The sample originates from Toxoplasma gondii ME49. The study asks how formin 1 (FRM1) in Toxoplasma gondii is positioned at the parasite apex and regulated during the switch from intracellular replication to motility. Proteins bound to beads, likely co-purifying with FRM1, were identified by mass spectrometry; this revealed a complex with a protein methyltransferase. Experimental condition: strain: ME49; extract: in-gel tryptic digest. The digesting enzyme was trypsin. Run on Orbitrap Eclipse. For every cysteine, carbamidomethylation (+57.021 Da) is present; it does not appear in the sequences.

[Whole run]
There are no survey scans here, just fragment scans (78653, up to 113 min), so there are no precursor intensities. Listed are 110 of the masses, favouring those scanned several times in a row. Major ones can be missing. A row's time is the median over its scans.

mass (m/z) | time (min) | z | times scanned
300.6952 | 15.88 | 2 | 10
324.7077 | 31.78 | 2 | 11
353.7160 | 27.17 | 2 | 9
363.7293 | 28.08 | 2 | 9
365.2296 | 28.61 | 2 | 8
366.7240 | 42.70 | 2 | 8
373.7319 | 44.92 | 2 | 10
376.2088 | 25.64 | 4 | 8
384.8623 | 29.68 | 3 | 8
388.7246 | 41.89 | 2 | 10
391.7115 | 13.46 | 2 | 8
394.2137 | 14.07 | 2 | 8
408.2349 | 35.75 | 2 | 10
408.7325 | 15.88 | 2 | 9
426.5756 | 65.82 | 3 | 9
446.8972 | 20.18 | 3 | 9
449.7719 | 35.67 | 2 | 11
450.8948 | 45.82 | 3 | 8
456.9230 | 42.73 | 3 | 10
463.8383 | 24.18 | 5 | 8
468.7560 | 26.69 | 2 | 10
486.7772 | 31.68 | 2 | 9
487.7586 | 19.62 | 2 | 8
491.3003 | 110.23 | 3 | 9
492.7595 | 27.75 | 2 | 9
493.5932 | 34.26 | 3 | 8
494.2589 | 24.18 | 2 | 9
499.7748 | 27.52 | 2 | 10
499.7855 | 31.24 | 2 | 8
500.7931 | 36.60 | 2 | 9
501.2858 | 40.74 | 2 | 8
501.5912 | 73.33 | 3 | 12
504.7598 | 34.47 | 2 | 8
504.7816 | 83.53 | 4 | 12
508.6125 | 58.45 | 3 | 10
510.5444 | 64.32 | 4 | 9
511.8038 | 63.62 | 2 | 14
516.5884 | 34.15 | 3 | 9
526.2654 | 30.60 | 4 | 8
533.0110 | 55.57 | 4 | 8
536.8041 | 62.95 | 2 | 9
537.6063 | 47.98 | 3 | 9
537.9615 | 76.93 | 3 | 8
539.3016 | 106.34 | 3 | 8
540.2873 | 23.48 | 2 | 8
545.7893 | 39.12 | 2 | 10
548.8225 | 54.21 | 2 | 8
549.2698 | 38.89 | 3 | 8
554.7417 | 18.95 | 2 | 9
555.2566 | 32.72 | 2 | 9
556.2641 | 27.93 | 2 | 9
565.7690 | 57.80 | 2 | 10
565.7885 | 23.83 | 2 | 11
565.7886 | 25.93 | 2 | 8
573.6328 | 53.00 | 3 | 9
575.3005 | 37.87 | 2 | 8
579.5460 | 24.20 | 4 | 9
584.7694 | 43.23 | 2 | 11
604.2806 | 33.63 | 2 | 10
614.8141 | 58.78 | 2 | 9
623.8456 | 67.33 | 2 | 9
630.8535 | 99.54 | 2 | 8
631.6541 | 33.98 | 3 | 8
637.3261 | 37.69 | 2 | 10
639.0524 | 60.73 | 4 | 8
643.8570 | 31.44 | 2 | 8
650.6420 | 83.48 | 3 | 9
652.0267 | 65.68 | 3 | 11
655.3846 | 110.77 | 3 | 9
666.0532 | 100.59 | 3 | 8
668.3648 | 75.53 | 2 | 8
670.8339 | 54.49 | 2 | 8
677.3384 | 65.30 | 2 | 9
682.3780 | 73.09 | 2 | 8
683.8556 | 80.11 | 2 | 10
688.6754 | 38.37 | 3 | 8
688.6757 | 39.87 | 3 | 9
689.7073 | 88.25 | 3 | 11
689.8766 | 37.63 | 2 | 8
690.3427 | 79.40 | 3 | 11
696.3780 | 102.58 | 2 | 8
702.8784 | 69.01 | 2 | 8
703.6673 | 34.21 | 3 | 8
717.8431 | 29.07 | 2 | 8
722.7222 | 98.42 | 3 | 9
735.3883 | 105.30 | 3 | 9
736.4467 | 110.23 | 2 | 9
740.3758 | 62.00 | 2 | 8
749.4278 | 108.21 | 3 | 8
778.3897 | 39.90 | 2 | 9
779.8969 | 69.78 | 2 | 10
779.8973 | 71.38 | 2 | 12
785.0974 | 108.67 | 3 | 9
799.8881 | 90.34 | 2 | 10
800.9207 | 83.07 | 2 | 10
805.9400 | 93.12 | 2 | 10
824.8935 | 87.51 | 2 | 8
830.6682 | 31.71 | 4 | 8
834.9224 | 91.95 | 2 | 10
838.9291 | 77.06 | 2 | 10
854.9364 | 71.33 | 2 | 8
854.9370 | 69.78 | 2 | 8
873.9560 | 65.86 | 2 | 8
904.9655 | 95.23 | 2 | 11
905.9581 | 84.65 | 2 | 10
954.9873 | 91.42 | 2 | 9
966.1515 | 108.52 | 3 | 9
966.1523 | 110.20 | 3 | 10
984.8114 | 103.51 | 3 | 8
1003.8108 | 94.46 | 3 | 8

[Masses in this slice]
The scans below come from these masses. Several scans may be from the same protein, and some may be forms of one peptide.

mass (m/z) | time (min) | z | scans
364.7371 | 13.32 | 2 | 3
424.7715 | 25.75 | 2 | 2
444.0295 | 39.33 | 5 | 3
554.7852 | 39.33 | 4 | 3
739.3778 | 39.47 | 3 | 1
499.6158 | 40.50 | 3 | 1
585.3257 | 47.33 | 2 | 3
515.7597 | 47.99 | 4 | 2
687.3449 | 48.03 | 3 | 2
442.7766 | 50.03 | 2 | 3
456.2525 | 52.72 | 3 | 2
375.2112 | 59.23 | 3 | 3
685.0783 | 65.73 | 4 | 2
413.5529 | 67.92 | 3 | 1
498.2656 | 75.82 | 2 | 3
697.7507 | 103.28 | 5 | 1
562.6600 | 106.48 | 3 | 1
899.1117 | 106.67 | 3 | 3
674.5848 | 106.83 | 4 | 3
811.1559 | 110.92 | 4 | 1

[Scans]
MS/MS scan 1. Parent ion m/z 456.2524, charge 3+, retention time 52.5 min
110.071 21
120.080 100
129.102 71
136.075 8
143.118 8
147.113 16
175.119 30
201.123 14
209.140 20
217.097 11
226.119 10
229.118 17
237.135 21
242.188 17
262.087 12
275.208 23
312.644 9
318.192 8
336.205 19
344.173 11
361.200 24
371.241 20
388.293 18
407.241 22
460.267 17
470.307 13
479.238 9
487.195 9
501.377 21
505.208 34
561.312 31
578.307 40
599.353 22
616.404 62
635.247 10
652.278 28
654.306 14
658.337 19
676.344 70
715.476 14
Candidate sequences:
1. DKTCFVDLLKK	0.99
Matched peaks:
- 120.08: imm(F)
- 129.10: y1-H2O
- 616.40: y5
- 505.21: b4
- 652.28: b5
- 275.21: y2
- 501.38: y4
- 388.29: y3
- 147.11: y1
- 715.48: y6
- 635.25: b5-NH3
- 226.12: b2-H2O
- 487.20: b4-H2O
Probably mixed in: HVVANGLDTVWR [z=3] - y1 175.12, b2 237.14, b3 336.21, y2 361.20, b4 407.24, y3 460.27, y4 561.31, b6 578.31, y5 676.34

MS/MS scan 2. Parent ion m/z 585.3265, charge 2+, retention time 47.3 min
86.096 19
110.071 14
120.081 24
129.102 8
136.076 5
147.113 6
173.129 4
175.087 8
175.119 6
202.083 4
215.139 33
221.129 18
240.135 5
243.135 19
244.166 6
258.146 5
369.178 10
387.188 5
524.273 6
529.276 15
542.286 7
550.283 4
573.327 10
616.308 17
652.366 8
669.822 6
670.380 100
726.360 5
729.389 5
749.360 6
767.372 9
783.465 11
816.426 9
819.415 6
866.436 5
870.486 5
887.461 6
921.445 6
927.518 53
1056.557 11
Candidate sequences:
1. LEGSLPPSLEK	0.99
Matched peaks:
- 670.38: y6
- 927.52: y9
- 215.14: a2
- 243.14: b2
- 86.10: imm(L/I)
- 1056.56: y10
- 783.47: y7
- 573.33: y5
- 369.18: b4-H2O
- 129.10: y1-H2O
- 652.37: y6-H2O
- 524.27: int. PPSLE
- 147.11: y1
- 387.19: b4
- 258.15: y2-H2O
- 870.49: y8
Probably mixed in: ATADHASLVASLSPQER [z=3] - y1 175.12, y4 529.28, y5 616.31, y6 729.39, b8 767.37, y7 816.43, b9 866.44, y8 887.46

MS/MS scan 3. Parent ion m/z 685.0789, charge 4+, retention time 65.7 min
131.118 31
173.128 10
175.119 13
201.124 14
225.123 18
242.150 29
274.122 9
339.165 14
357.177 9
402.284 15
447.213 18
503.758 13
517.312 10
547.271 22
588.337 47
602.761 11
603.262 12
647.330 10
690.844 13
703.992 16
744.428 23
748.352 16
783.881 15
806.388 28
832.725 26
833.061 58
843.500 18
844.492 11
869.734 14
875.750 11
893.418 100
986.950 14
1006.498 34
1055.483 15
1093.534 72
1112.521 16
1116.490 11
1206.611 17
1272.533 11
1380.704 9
Candidate sequences:
1. LQCILHYNEADSSLSISCEDKVR	0.99
Matched peaks:
- 893.42: y7
- 1093.53: y9
- 833.06: y21+++ iso1
- 1006.50: y8
- 242.15: b2
- 806.39: y6
- 832.73: y21+++
- 547.27: y9++
- 447.21: y7++
- 225.12: b2-NH3
- 1206.61: y10
- 703.99: y18+++
- 748.35: y13++
- 402.28: y3
- 1055.48: y18++
- 783.88: y14++
- 201.12: int. SL
- 986.95: y17++
- 690.84: y12++
- 503.76: y8++
- 175.12: y1
- 647.33: y11++
- 517.31: y4
- 173.13: int. SL-CO
- 274.12: int. CI

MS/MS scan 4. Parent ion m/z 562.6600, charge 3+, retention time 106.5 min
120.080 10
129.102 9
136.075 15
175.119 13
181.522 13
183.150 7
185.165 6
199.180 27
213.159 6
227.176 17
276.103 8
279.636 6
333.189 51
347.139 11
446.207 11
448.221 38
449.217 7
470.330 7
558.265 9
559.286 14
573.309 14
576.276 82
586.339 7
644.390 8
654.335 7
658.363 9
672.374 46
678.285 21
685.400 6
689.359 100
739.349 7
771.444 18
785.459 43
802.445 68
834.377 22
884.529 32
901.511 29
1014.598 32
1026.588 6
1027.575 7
Candidate sequences:
1. LLAGM[Oxidation]AVLVLLQDGTR	0.99
Matched peaks:
- 689.36: y6
- 576.28: y5
- 802.45: y7
- 333.19: y3
- 672.37: b7
- 785.46: b8
- 448.22: y4
- 884.53: b9
- 1014.60: y9
- 901.51: y8
- 199.18: a2
- 227.18: b2
- 573.31: b6
- 175.12: y1
- 347.14: int. AGM[Oxidation]A
- 558.27: y5-H2O
- 276.10: int. AGM[Oxidation]
- 279.64: y5-H2O++
- 185.17: int. VL-CO
- 213.16: int. VL

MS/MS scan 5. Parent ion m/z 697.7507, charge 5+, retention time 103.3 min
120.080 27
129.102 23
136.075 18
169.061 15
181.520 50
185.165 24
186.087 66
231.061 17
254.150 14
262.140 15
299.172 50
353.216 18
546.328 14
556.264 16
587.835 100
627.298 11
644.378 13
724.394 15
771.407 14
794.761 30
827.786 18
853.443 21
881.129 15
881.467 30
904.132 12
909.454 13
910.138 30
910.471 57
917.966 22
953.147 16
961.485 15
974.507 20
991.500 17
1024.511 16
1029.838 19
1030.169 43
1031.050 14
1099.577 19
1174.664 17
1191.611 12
Candidate sequences:
1. ANLVDDESCVALHLLESGNCIPLRFDGVKDK	0.99
Matched peaks:
- 587.84: y10++
- 186.09: b2
- 910.47: y24+++ iso1
- 299.17: b3
- 1030.17: y27+++ iso1
- 794.76: y21+++
- 910.14: y24+++
- 881.47: y23+++ iso1
- 120.08: imm(F)
- 129.10: y1-H2O
- 917.97: y16++
- 853.44: y15++
- 974.51: y17++
- 1029.84: y27+++
- 1099.58: y19++
- 827.79: y22+++
- 991.50: y26+++
- 231.06: int. DD
- 1174.66: y10
- 953.15: y25+++
- 169.06: b2-NH3
- 262.14: y2
- 724.39: y12++
- 881.13: y23+++
- 546.33: y5
- 1031.05: y18++
- 909.45: y16-NH3++
- 644.38: y11++

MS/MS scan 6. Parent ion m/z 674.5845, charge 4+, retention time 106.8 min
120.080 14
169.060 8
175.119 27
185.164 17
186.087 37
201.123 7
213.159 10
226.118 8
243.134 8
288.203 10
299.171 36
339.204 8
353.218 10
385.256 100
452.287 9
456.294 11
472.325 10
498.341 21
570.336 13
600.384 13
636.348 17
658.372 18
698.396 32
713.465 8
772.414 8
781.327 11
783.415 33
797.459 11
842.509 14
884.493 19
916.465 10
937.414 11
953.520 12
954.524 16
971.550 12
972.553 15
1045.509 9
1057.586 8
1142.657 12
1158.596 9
Compared with scan 5, this peptide measures about 789.41 Da lighter. Recurring here: that scan's b2 and b3. Moved by the same mass, divided by the ion's charge: scan 5's y10 to 385.26 (y3 here), y18++ to 636.35 (y11++ here).
Candidate sequences:
1. ANLVDDESCVALHLLESGNCIPLR	0.99
Matched peaks:
- 385.26: y3
- 186.09: b2
- 299.17: b3
- 175.12: y1
- 498.34: y4
- 658.37: y5
- 185.16: int. LV-CO
- 636.35: y11++
- 213.16: int. LV
- 288.20: y2
- 916.47: y8
- 1158.60: y10
- 1045.51: y9
- 243.13: int. LE
- 169.06: b2-NH3
- 772.41: y6

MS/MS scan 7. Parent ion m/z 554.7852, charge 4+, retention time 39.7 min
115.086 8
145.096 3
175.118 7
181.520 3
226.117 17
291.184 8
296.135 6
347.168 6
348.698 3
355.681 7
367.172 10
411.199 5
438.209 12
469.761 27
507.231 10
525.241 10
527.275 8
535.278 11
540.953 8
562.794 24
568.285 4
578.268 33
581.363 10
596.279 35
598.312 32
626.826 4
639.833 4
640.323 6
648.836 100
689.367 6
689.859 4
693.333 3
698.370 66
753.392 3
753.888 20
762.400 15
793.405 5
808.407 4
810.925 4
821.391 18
Candidate sequences:
1. ASHAASAPQVTAADIEDLHRR	0.99
Matched peaks:
- 648.84: y11++
- 698.37: y12++
- 596.28: b7
- 578.27: b7-H2O
- 598.31: y10++
- 469.76: y7++
- 562.79: y9++
- 753.89: y13-NH3++
- 821.39: b9
- 226.12: int. PQ
- 762.40: y13++
- 438.21: b5
- 507.23: b6-H2O
- 525.24: b6
- 367.17: b4
- 581.36: y4
- 291.18: y4++
- 527.28: y8++
- 540.95: y14+++
- 175.12: y1
- 347.17: b8++
- 689.37: y12-H2O++
- 296.14: b3
- 640.32: y11-NH3++
- 411.20: b9++
- 689.86: y12-NH3++
- 639.83: y11-H2O++
- 810.93: y14++
- 808.41: y6-NH3
- 568.29: a7
- 348.70: y5++
- 693.33: b8
- 753.39: y13-H2O++

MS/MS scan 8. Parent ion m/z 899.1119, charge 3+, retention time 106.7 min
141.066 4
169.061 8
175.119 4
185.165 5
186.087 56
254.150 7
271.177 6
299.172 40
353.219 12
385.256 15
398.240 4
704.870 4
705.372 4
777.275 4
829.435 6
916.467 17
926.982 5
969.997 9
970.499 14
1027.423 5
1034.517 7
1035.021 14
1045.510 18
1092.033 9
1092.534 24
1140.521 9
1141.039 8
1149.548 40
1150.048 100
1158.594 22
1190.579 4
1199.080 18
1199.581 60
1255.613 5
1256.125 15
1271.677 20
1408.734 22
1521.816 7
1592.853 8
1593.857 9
The same neutral mass as scan 6, in a different charge state and at about the same time. Shared peaks include scan 6's b2, b3, y1, y3, y8, y9 and y10.
Candidate sequences:
1. ANLVDDESCVALHLLESGNCIPLR	0.99
Matched peaks:
- 1150.05: y20++ iso1
- 186.09: b2
- 299.17: b3
- 1149.55: y20++
- 1158.59: y10
- 1408.73: y12
- 1271.68: y11
- 1045.51: y9
- 1199.08: y21++
- 916.47: y8
- 385.26: y3
- 1035.02: y18++ iso1
- 970.50: y17++ iso1
- 1593.86: y14 iso1
- 970.00: y17++
- 1092.03: y19++
- 1141.04: y20-NH3++
- 169.06: b2-NH3
- 1592.85: y14
- 1034.52: y18++
- 1521.82: y13
- 271.18: a3
- 829.44: y7
- 1255.61: y22++
- 705.37: y12++ iso1
- 704.87: y12++
- 175.12: y1
- 398.24: b4

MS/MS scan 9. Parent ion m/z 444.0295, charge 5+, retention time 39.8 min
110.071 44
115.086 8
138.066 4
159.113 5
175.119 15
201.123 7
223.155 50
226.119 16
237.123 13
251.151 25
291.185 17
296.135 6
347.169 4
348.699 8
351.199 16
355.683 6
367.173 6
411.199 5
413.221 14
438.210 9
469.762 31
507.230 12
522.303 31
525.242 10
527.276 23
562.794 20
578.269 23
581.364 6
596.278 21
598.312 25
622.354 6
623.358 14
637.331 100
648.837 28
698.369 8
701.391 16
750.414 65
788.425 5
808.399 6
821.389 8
The same neutral mass as scan 7, in a different charge state and at about the same time. Shared peaks include that scan's y4++, y5++, y7++, y8++, y9++, y10++, y11++ and y12++.
Candidate sequences:
1. ASHAASAPQVTAADIEDLHRR	0.99
Matched peaks:
- 223.16: int. LH-CO
- 110.07: imm(H)
- 469.76: y7++
- 648.84: y11++
- 251.15: int. LH
- 598.31: y10++
- 527.28: y8++
- 578.27: b7-H2O
- 596.28: b7
- 562.79: y9++
- 291.19: y4++
- 226.12: int. PQ
- 175.12: y1
- 413.22: y6++
- 507.23: b6-H2O
- 525.24: b6
- 438.21: b5
- 821.39: b9
- 348.70: y5++
- 698.37: y12++
- 201.12: int. VT
- 581.36: y4
- 296.14: b3
- 808.40: y6-NH3
- 367.17: b4
- 411.20: b9++
- 347.17: b8++

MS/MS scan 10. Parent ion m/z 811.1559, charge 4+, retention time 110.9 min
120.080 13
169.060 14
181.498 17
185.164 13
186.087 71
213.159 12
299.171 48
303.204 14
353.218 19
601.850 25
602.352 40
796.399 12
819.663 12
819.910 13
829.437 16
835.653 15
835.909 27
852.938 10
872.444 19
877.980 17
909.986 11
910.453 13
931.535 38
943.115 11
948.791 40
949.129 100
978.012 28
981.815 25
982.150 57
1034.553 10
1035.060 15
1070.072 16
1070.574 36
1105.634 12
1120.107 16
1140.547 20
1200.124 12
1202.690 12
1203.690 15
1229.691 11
Compared with scan 5, the neutral mass is about 243.12 Da lighter. Recurring here: scan 5's b2 and b3. Shifted by that mass, divided by the ion's charge: that scan's y5 to 303.20 (y3 here), y10 to 931.54 (y8 here), y16++ to 796.40 (y14++ here), y17++ to 852.94 (y15++ here), y19++ to 978.01 (y17++ here).
Candidate sequences:
1. ANLVDDESCVALHLLESGNCIPLRFDGVK	0.90
Matched peaks:
- 949.13: y25+++ iso1
- 186.09: b2
- 982.15: y26+++ iso1
- 299.17: b3
- 948.79: y25+++
- 931.54: y8
- 1070.57: y19++ iso1
- 978.01: y17++
- 981.82: y26+++
- 1070.07: y19++
- 1035.06: y18++ iso1
- 169.06: b2-NH3
- 303.20: y3
- 910.45: y24+++
- 120.08: imm(F)
- 796.40: y14++
- 852.94: y15++
- 1034.55: y18++

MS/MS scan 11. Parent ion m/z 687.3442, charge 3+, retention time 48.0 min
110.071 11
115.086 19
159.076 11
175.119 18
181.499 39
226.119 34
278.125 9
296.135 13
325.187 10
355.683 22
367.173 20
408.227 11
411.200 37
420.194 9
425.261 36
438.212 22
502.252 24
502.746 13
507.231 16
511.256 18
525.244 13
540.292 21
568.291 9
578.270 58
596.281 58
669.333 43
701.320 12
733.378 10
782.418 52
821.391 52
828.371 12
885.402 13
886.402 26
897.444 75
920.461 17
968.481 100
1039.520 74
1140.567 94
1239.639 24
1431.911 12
Compared with scan 9, this peptide measures about 156.10 Da lighter. Shared peaks include scan 9's b3, b4, b5, b6, b7, b9, b9++ and y1. Shifted by that mass: scan 9's y4 to 425.26 (y3 here).
Candidate sequences:
1. ASHAASAPQVTAADIEDLHR	0.99
Matched peaks:
- 968.48: y8
- 1140.57: y10
- 897.44: y7
- 1039.52: y9
- 578.27: b7-H2O
- 596.28: b7
- 821.39: b9
- 782.42: y6
- 669.33: y5
- 411.20: b9++
- 425.26: y3
- 226.12: int. PQ
- 1239.64: y11
- 502.25: b11-H2O++
- 438.21: b5
- 540.29: y4
- 367.17: b4
- 175.12: y1
- 511.26: b11++
- 920.46: b10
- 507.23: b6-H2O
- 525.24: b6
- 502.75: b11-NH3++
- 296.14: b3
- 159.08: b2
- 110.07: imm(H)
- 325.19: int. PQV
- 278.13: b3-H2O

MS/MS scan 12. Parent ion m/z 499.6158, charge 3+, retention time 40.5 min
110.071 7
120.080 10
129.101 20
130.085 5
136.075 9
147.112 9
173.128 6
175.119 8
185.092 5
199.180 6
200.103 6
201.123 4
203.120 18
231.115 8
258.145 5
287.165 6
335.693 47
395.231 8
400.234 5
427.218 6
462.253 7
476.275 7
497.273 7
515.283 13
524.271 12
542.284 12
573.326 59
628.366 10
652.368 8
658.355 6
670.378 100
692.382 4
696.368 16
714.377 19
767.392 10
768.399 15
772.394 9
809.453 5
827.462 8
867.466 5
Compared with scan 2, this peptide measures about 327.19 Da heavier. Recurring here: that scan's y1, y5 and y6. Moved by the same mass: that scan's b4 to 714.38 (b7 here).
Candidate sequences:
1. AQKLEGSLPPSLEK	0.90
Matched peaks:
- 670.38: y6
- 573.33: y5
- 335.69: y6++
- 129.10: y1-H2O
- 714.38: b7
- 696.37: b7-H2O
- 524.27: int. PPSLE
- 147.11: y1
- 395.23: int. SLPP
- 827.46: b8
- 652.37: y6-H2O
- 476.28: y4
- 287.17: y5++
- 427.22: int. PSLE
- 173.13: int. SL-CO
- 200.10: b2
- 258.15: y2-H2O
- 809.45: b8-H2O
- 185.09: int. PS
- 130.09: y1-NH3
- 201.12: int. SL

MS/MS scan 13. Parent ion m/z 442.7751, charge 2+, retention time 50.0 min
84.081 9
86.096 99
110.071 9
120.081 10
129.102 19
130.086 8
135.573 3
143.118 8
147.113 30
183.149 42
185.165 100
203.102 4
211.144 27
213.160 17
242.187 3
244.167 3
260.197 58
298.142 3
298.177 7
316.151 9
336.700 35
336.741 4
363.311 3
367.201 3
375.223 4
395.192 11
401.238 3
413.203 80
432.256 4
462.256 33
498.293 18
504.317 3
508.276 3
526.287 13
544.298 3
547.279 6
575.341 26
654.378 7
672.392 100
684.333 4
Candidate sequences:
1. VIPLSDIK	0.99
Matched peaks:
- 185.17: a2
- 672.39: y6
- 86.10: imm(L/I)
- 413.20: int. PLSD
- 260.20: y2
- 183.15: int. IP-CO
- 336.70: y6++
- 462.26: y4
- 147.11: y1
- 211.14: int. IP
- 575.34: y5
- 129.10: y1-H2O
- 213.16: b2
- 526.29: int. PLSDI
- 316.15: int. LSD
- 84.08: imm(K-NH3)
- 130.09: y1-NH3
- 654.38: y6-H2O
- 298.18: int. PLS
- 375.22: y3
- 242.19: y2-H2O
- 298.14: int. LSD-H2O

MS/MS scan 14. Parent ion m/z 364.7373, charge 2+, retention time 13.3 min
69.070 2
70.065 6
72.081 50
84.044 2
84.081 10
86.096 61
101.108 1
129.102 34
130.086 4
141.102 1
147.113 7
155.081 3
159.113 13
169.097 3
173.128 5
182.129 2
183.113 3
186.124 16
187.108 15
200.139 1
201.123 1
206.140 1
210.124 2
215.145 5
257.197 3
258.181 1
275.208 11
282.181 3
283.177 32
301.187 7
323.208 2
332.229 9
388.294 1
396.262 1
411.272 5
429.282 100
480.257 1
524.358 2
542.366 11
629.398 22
Candidate sequences:
1. VSIPGKK	0.99
Matched peaks:
- 429.28: y4
- 86.10: imm(L/I)
- 72.08: imm(V)
- 129.10: y1-H2O
- 283.18: int. PGK
- 629.40: y6
- 186.12: int. GK
- 187.11: b2
- 159.11: a2
- 542.37: y5
- 275.21: y2
- 84.08: imm(K-NH3)
- 332.23: y3
- 147.11: y1
- 70.07: imm(P)
- 411.27: y4-H2O
- 173.13: int. SI-CO
- 215.15: y4++
- 130.09: y1-NH3
- 169.10: b2-H2O
- 155.08: int. PG
- 282.18: b3-H2O
- 257.20: y2-H2O
- 183.11: int. SI-H2O
- 396.26: int. IPGK
- 201.12: int. SI
- 101.11: imm(K)
- 258.18: y2-NH3

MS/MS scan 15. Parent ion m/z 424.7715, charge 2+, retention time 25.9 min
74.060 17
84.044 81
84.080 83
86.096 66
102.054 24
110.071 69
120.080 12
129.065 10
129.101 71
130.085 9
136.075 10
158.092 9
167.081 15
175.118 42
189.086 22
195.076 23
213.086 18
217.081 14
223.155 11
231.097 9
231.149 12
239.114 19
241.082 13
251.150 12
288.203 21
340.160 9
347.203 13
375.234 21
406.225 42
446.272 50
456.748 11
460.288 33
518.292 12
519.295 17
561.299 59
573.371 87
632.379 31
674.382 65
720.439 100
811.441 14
Candidate sequences:
1. KFLLTAR	0.99
Matched peaks:
- 720.44: y6
- 573.37: y5
- 84.08: imm(K-NH3)
- 86.10: imm(L/I)
- 175.12: y1
- 460.29: y4
- 74.06: imm(T)
- 347.20: y3
- 120.08: imm(F)
- 158.09: y1-NH3
Probably mixed in: EETTHLDASLR [z=3] - y2 288.20, y3 375.23, y4 446.27, y5 561.30, y6 674.38, y7 811.44

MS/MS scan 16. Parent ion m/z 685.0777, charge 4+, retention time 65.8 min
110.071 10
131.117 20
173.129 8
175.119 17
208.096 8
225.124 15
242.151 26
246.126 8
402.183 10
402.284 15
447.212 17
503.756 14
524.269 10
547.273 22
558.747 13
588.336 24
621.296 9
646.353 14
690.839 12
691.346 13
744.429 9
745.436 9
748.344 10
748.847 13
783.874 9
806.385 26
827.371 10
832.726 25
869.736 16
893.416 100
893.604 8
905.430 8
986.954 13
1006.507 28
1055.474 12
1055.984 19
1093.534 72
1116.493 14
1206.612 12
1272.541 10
Same precursor as scan 3 and at about the same time. Shared peaks include that scan's y9, y9++, y10, y12++, y14++, y17++, y18++ and y21+++.
Candidate sequences:
1. LQCILHYNEADSSLSISCEDKVR	0.99
Matched peaks:
- 893.42: y7
- 1093.53: y9
- 1006.51: y8
- 242.15: b2
- 806.39: y6
- 832.73: y21+++
- 547.27: y9++
- 1055.98: y18++ iso1
- 447.21: y7++
- 175.12: y1
- 402.28: y3
- 225.12: b2-NH3
- 646.35: y5
- 503.76: y8++
- 986.95: y17++
- 691.35: y12++ iso1
- 1206.61: y10
- 1055.47: y18++
- 690.84: y12++
- 402.18: b3
- 110.07: imm(H)
- 524.27: int. CILH
- 783.87: y14++
- 905.43: y16++

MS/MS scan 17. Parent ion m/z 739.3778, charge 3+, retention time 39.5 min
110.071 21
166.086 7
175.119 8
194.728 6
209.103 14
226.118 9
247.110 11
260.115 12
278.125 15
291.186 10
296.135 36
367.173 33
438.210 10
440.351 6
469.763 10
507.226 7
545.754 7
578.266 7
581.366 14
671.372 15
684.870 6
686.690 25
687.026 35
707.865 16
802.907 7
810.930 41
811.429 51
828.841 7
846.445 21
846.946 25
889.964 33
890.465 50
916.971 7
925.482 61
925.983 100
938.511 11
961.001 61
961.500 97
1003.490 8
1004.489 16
Same neutral mass as scan 7, in a different charge state and at about the same time. The peaks in common include that scan's b3, b4, b5, y1, y4, y4++, y7++ and y14++.
Candidate sequences:
1. ASHAASAPQVTAADIEDLHRR	0.90
Matched peaks:
- 925.98: y17++ iso1
- 961.50: y18++ iso1
- 961.00: y18++
- 925.48: y17++
- 811.43: y14++ iso1
- 890.47: y16++ iso1
- 810.93: y14++
- 296.14: b3
- 687.03: y19+++ iso1
- 889.96: y16++
- 367.17: b4
- 846.95: y15++ iso1
- 686.69: y19+++
- 110.07: imm(H)
- 846.45: y15++
- 1004.49: b11-NH3
- 278.13: b3-H2O
- 209.10: int. HA
- 581.37: y4
- 938.51: y7
- 469.76: y7++
- 291.19: y4++
- 438.21: b5
- 226.12: int. PQ
- 175.12: y1
- 1003.49: b11-H2O
- 578.27: b7-H2O
- 507.23: b6-H2O
- 916.97: y17-NH3++

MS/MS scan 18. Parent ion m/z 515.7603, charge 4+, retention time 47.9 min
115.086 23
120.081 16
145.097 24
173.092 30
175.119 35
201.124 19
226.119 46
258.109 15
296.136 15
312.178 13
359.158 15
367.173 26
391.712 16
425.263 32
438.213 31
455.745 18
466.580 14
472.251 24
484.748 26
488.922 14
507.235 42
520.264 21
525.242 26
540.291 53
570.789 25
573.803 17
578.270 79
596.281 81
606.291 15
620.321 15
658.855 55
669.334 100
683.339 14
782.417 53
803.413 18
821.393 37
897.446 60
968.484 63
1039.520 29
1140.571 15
Same neutral mass as scan 11, in a different charge state and at about the same time. Recurring here: that scan's y3, y4, y5, y6, y7, y8, y9 and y10.
Candidate sequences:
1. ASHAASAPQVTAADIEDLHR	0.99
Matched peaks:
- 669.33: y5
- 596.28: b7
- 578.27: b7-H2O
- 968.48: y8
- 897.45: y7
- 782.42: y6
- 540.29: y4
- 226.12: int. PQ
- 507.24: b6-H2O
- 821.39: b9
- 175.12: y1
- 425.26: y3
- 438.21: b5
- 173.09: int. TA
- 1039.52: y9
- 367.17: b4
- 484.75: y8++
- 525.24: b6
- 570.79: y10++
- 145.10: int. TA-CO
- 520.26: y9++
- 201.12: int. VT
- 391.71: y6++
- 1140.57: y10
- 258.11: int. AAD
- 359.16: int. TAAD
- 620.32: y11++
- 296.14: b3
- 488.92: y13+++
- 312.18: y2

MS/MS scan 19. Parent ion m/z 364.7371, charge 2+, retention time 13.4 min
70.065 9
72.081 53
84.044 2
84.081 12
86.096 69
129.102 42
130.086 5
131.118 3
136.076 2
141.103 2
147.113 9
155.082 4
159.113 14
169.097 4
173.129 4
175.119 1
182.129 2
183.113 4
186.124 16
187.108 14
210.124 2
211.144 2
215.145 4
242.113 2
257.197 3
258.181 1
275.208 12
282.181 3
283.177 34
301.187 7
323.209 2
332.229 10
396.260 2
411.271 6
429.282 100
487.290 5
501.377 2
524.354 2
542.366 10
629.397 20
Same precursor as scan 14 and at about the same time. Recurring here: scan 14's b2, y1, y2, y3, y4, y4++, y5 and y6.
Candidate sequences:
1. VSIPGKK	0.99
Matched peaks:
- 429.28: y4
- 86.10: imm(L/I)
- 72.08: imm(V)
- 129.10: y1-H2O
- 283.18: int. PGK
- 629.40: y6
- 186.12: int. GK
- 159.11: a2
- 187.11: b2
- 84.08: imm(K-NH3)
- 275.21: y2
- 332.23: y3
- 542.37: y5
- 70.07: imm(P)
- 147.11: y1
- 411.27: y4-H2O
- 130.09: y1-NH3
- 169.10: b2-H2O
- 215.15: y4++
- 155.08: int. PG
- 257.20: y2-H2O
- 282.18: b3-H2O
- 396.26: int. IPGK
- 211.14: int. IP
- 258.18: y2-NH3

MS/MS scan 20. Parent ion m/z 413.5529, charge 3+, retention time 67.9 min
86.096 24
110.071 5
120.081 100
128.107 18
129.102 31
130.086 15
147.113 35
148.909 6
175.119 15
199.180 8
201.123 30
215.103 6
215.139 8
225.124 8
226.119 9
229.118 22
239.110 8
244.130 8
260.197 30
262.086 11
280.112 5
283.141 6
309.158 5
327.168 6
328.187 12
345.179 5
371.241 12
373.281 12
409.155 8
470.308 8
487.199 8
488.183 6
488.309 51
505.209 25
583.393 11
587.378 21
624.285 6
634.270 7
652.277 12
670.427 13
Compared with scan 1, this peptide measures about 128.10 Da lighter. The peaks in common include that scan's b4, b5 and y1. Moved by the same mass: that scan's y3 to 260.20 (y2 here), y4 to 373.28 (y3 here), y5 to 488.31 (y4 here), y6 to 587.38 (y5 here).
Candidate sequences:
1. DKTCFVDLLK	0.99
Matched peaks:
- 120.08: imm(F)
- 488.31: y4
- 147.11: y1
- 129.10: y1-H2O
- 260.20: y2
- 201.12: int. DL-CO
- 505.21: b4
- 86.10: imm(L/I)
- 229.12: int. DL
- 587.38: y5
- 130.09: y1-NH3
- 373.28: y3
- 652.28: b5
- 328.19: int. VDL
- 262.09: int. TC
- 226.12: b2-H2O
- 244.13: b2
- 487.20: b4-H2O
- 409.16: int. TCF
- 634.27: b5-H2O
- 624.29: a5
- 327.17: b3-H2O
- 215.10: int. VD
- 488.18: b4-NH3
- 345.18: b3

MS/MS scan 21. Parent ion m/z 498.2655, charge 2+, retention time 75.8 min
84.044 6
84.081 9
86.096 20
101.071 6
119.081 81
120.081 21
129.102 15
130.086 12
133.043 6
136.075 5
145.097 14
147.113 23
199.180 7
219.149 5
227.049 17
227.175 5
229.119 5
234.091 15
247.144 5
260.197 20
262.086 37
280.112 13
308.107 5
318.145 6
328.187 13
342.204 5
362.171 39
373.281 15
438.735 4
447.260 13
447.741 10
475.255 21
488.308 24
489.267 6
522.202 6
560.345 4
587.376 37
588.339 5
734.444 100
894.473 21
Relative to scan 20, the neutral mass is about 243.12 Da lighter. The peaks in common include that scan's y1, y2, y3, y4 and y5. Shifted by that mass: scan 20's b4 to 262.09 (b2 here).
Candidate sequences:
1. TCFVDLLK	0.99
Matched peaks:
- 734.44: y6
- 362.17: int. FVD
- 262.09: b2
- 587.38: y5
- 488.31: y4
- 147.11: y1
- 894.47: y7
- 475.26: int. FVDL
- 120.08: imm(F)
- 260.20: y2
- 86.10: imm(L/I)
- 373.28: y3
- 234.09: a2
- 129.10: y1-H2O
- 280.11: int. CF-CO
- 328.19: int. VDL
- 130.09: y1-NH3
- 447.74: y7++
- 84.08: imm(K-NH3)
- 199.18: int. LL-CO
- 522.20: int. CFVD
- 133.04: imm(C(cam))
- 229.12: int. DL
- 227.18: int. LL
- 247.14: int. FV
- 308.11: int. CF
- 342.20: int. DLL
- 219.15: int. FV-CO
- 438.74: y7-H2O++

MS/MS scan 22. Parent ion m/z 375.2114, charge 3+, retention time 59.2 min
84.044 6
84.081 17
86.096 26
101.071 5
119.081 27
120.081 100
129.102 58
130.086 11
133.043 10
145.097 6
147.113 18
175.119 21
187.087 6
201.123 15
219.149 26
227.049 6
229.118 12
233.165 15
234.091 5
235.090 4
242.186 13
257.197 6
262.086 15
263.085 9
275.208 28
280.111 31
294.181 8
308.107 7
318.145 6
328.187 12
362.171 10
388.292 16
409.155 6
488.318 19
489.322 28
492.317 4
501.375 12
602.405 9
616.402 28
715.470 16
Against scan 21, the neutral mass is about 128.10 Da heavier. The peaks in common include scan 21's b2 and y1. Moved by the same mass: scan 21's y2 to 388.29 (y3 here), y3 to 501.38 (y4 here), y4 to 616.40 (y5 here), y5 to 715.47 (y6 here).
Candidate sequences:
1. TCFVDLLKK	0.99
Matched peaks:
- 120.08: imm(F)
- 129.10: y1-H2O
- 280.11: int. CF-CO
- 616.40: y5
- 275.21: y2
- 86.10: imm(L/I)
- 147.11: y1
- 84.08: imm(K-NH3)
- 715.47: y6
- 388.29: y3
- 262.09: b2
- 201.12: int. DL-CO
- 242.19: int. LK
- 229.12: int. DL
- 501.38: y4
- 328.19: int. VDL
- 130.09: y1-NH3
- 362.17: int. FVD
- 133.04: imm(C(cam))
- 308.11: int. CF
- 257.20: y2-H2O
- 409.16: b3
- 234.09: a2

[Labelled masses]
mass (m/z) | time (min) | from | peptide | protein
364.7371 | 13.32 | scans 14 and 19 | VSIPGKK | RPL38
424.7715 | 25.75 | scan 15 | KFLLTAR | RPL38
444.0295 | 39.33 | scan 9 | ASHAASAPQVTAADIEDLHRR | ISP1
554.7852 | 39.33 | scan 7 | ASHAASAPQVTAADIEDLHRR | ISP1
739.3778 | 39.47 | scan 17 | ASHAASAPQVTAADIEDLHRR | ISP1
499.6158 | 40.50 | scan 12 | AQKLEGSLPPSLEK | RPL38
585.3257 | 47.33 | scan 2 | LEGSLPPSLEK | RPL38
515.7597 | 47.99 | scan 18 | ASHAASAPQVTAADIEDLHR | ISP1
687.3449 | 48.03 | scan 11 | ASHAASAPQVTAADIEDLHR | ISP1
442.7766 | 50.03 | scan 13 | VIPLSDIK | ISP1
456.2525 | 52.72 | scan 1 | DKTCFVDLLKK | ISP1
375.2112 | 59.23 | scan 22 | TCFVDLLKK | ISP1
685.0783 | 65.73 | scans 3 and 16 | LQCILHYNEADSSLSISCEDKVR | ISP1
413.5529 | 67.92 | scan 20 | DKTCFVDLLK | ISP1
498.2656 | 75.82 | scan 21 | TCFVDLLK | ISP1
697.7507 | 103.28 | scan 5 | ANLVDDESCVALHLLESGNCIPLRFDGVKDK | ISP1
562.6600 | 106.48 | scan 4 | LLAGM[Oxidation]AVLVLLQDGTR | ISP1
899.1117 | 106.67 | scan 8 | ANLVDDESCVALHLLESGNCIPLR | ISP1
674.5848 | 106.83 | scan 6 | ANLVDDESCVALHLLESGNCIPLR | ISP1
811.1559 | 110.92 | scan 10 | ANLVDDESCVALHLLESGNCIPLRFDGVK | ISP1

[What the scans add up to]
- Scans 1, 3, 4, 5, 6, 7, 8, 9, 10, 11, 13, 16, 17, 18, 20, 21 and 22: 12 peptides of IMC sub-compartment protein ISP1 (ISP1, A0A125YZB4). These scans cover residues 51-118 and 134-173 of its 176 residues.
- Scans 2, 12, 14, 15 and 19: 4 peptides of Ribosomal protein RPL38 (RPL38, A0A125YR21). These scans cover residues 10-16 and 64-84 of its 84 residues.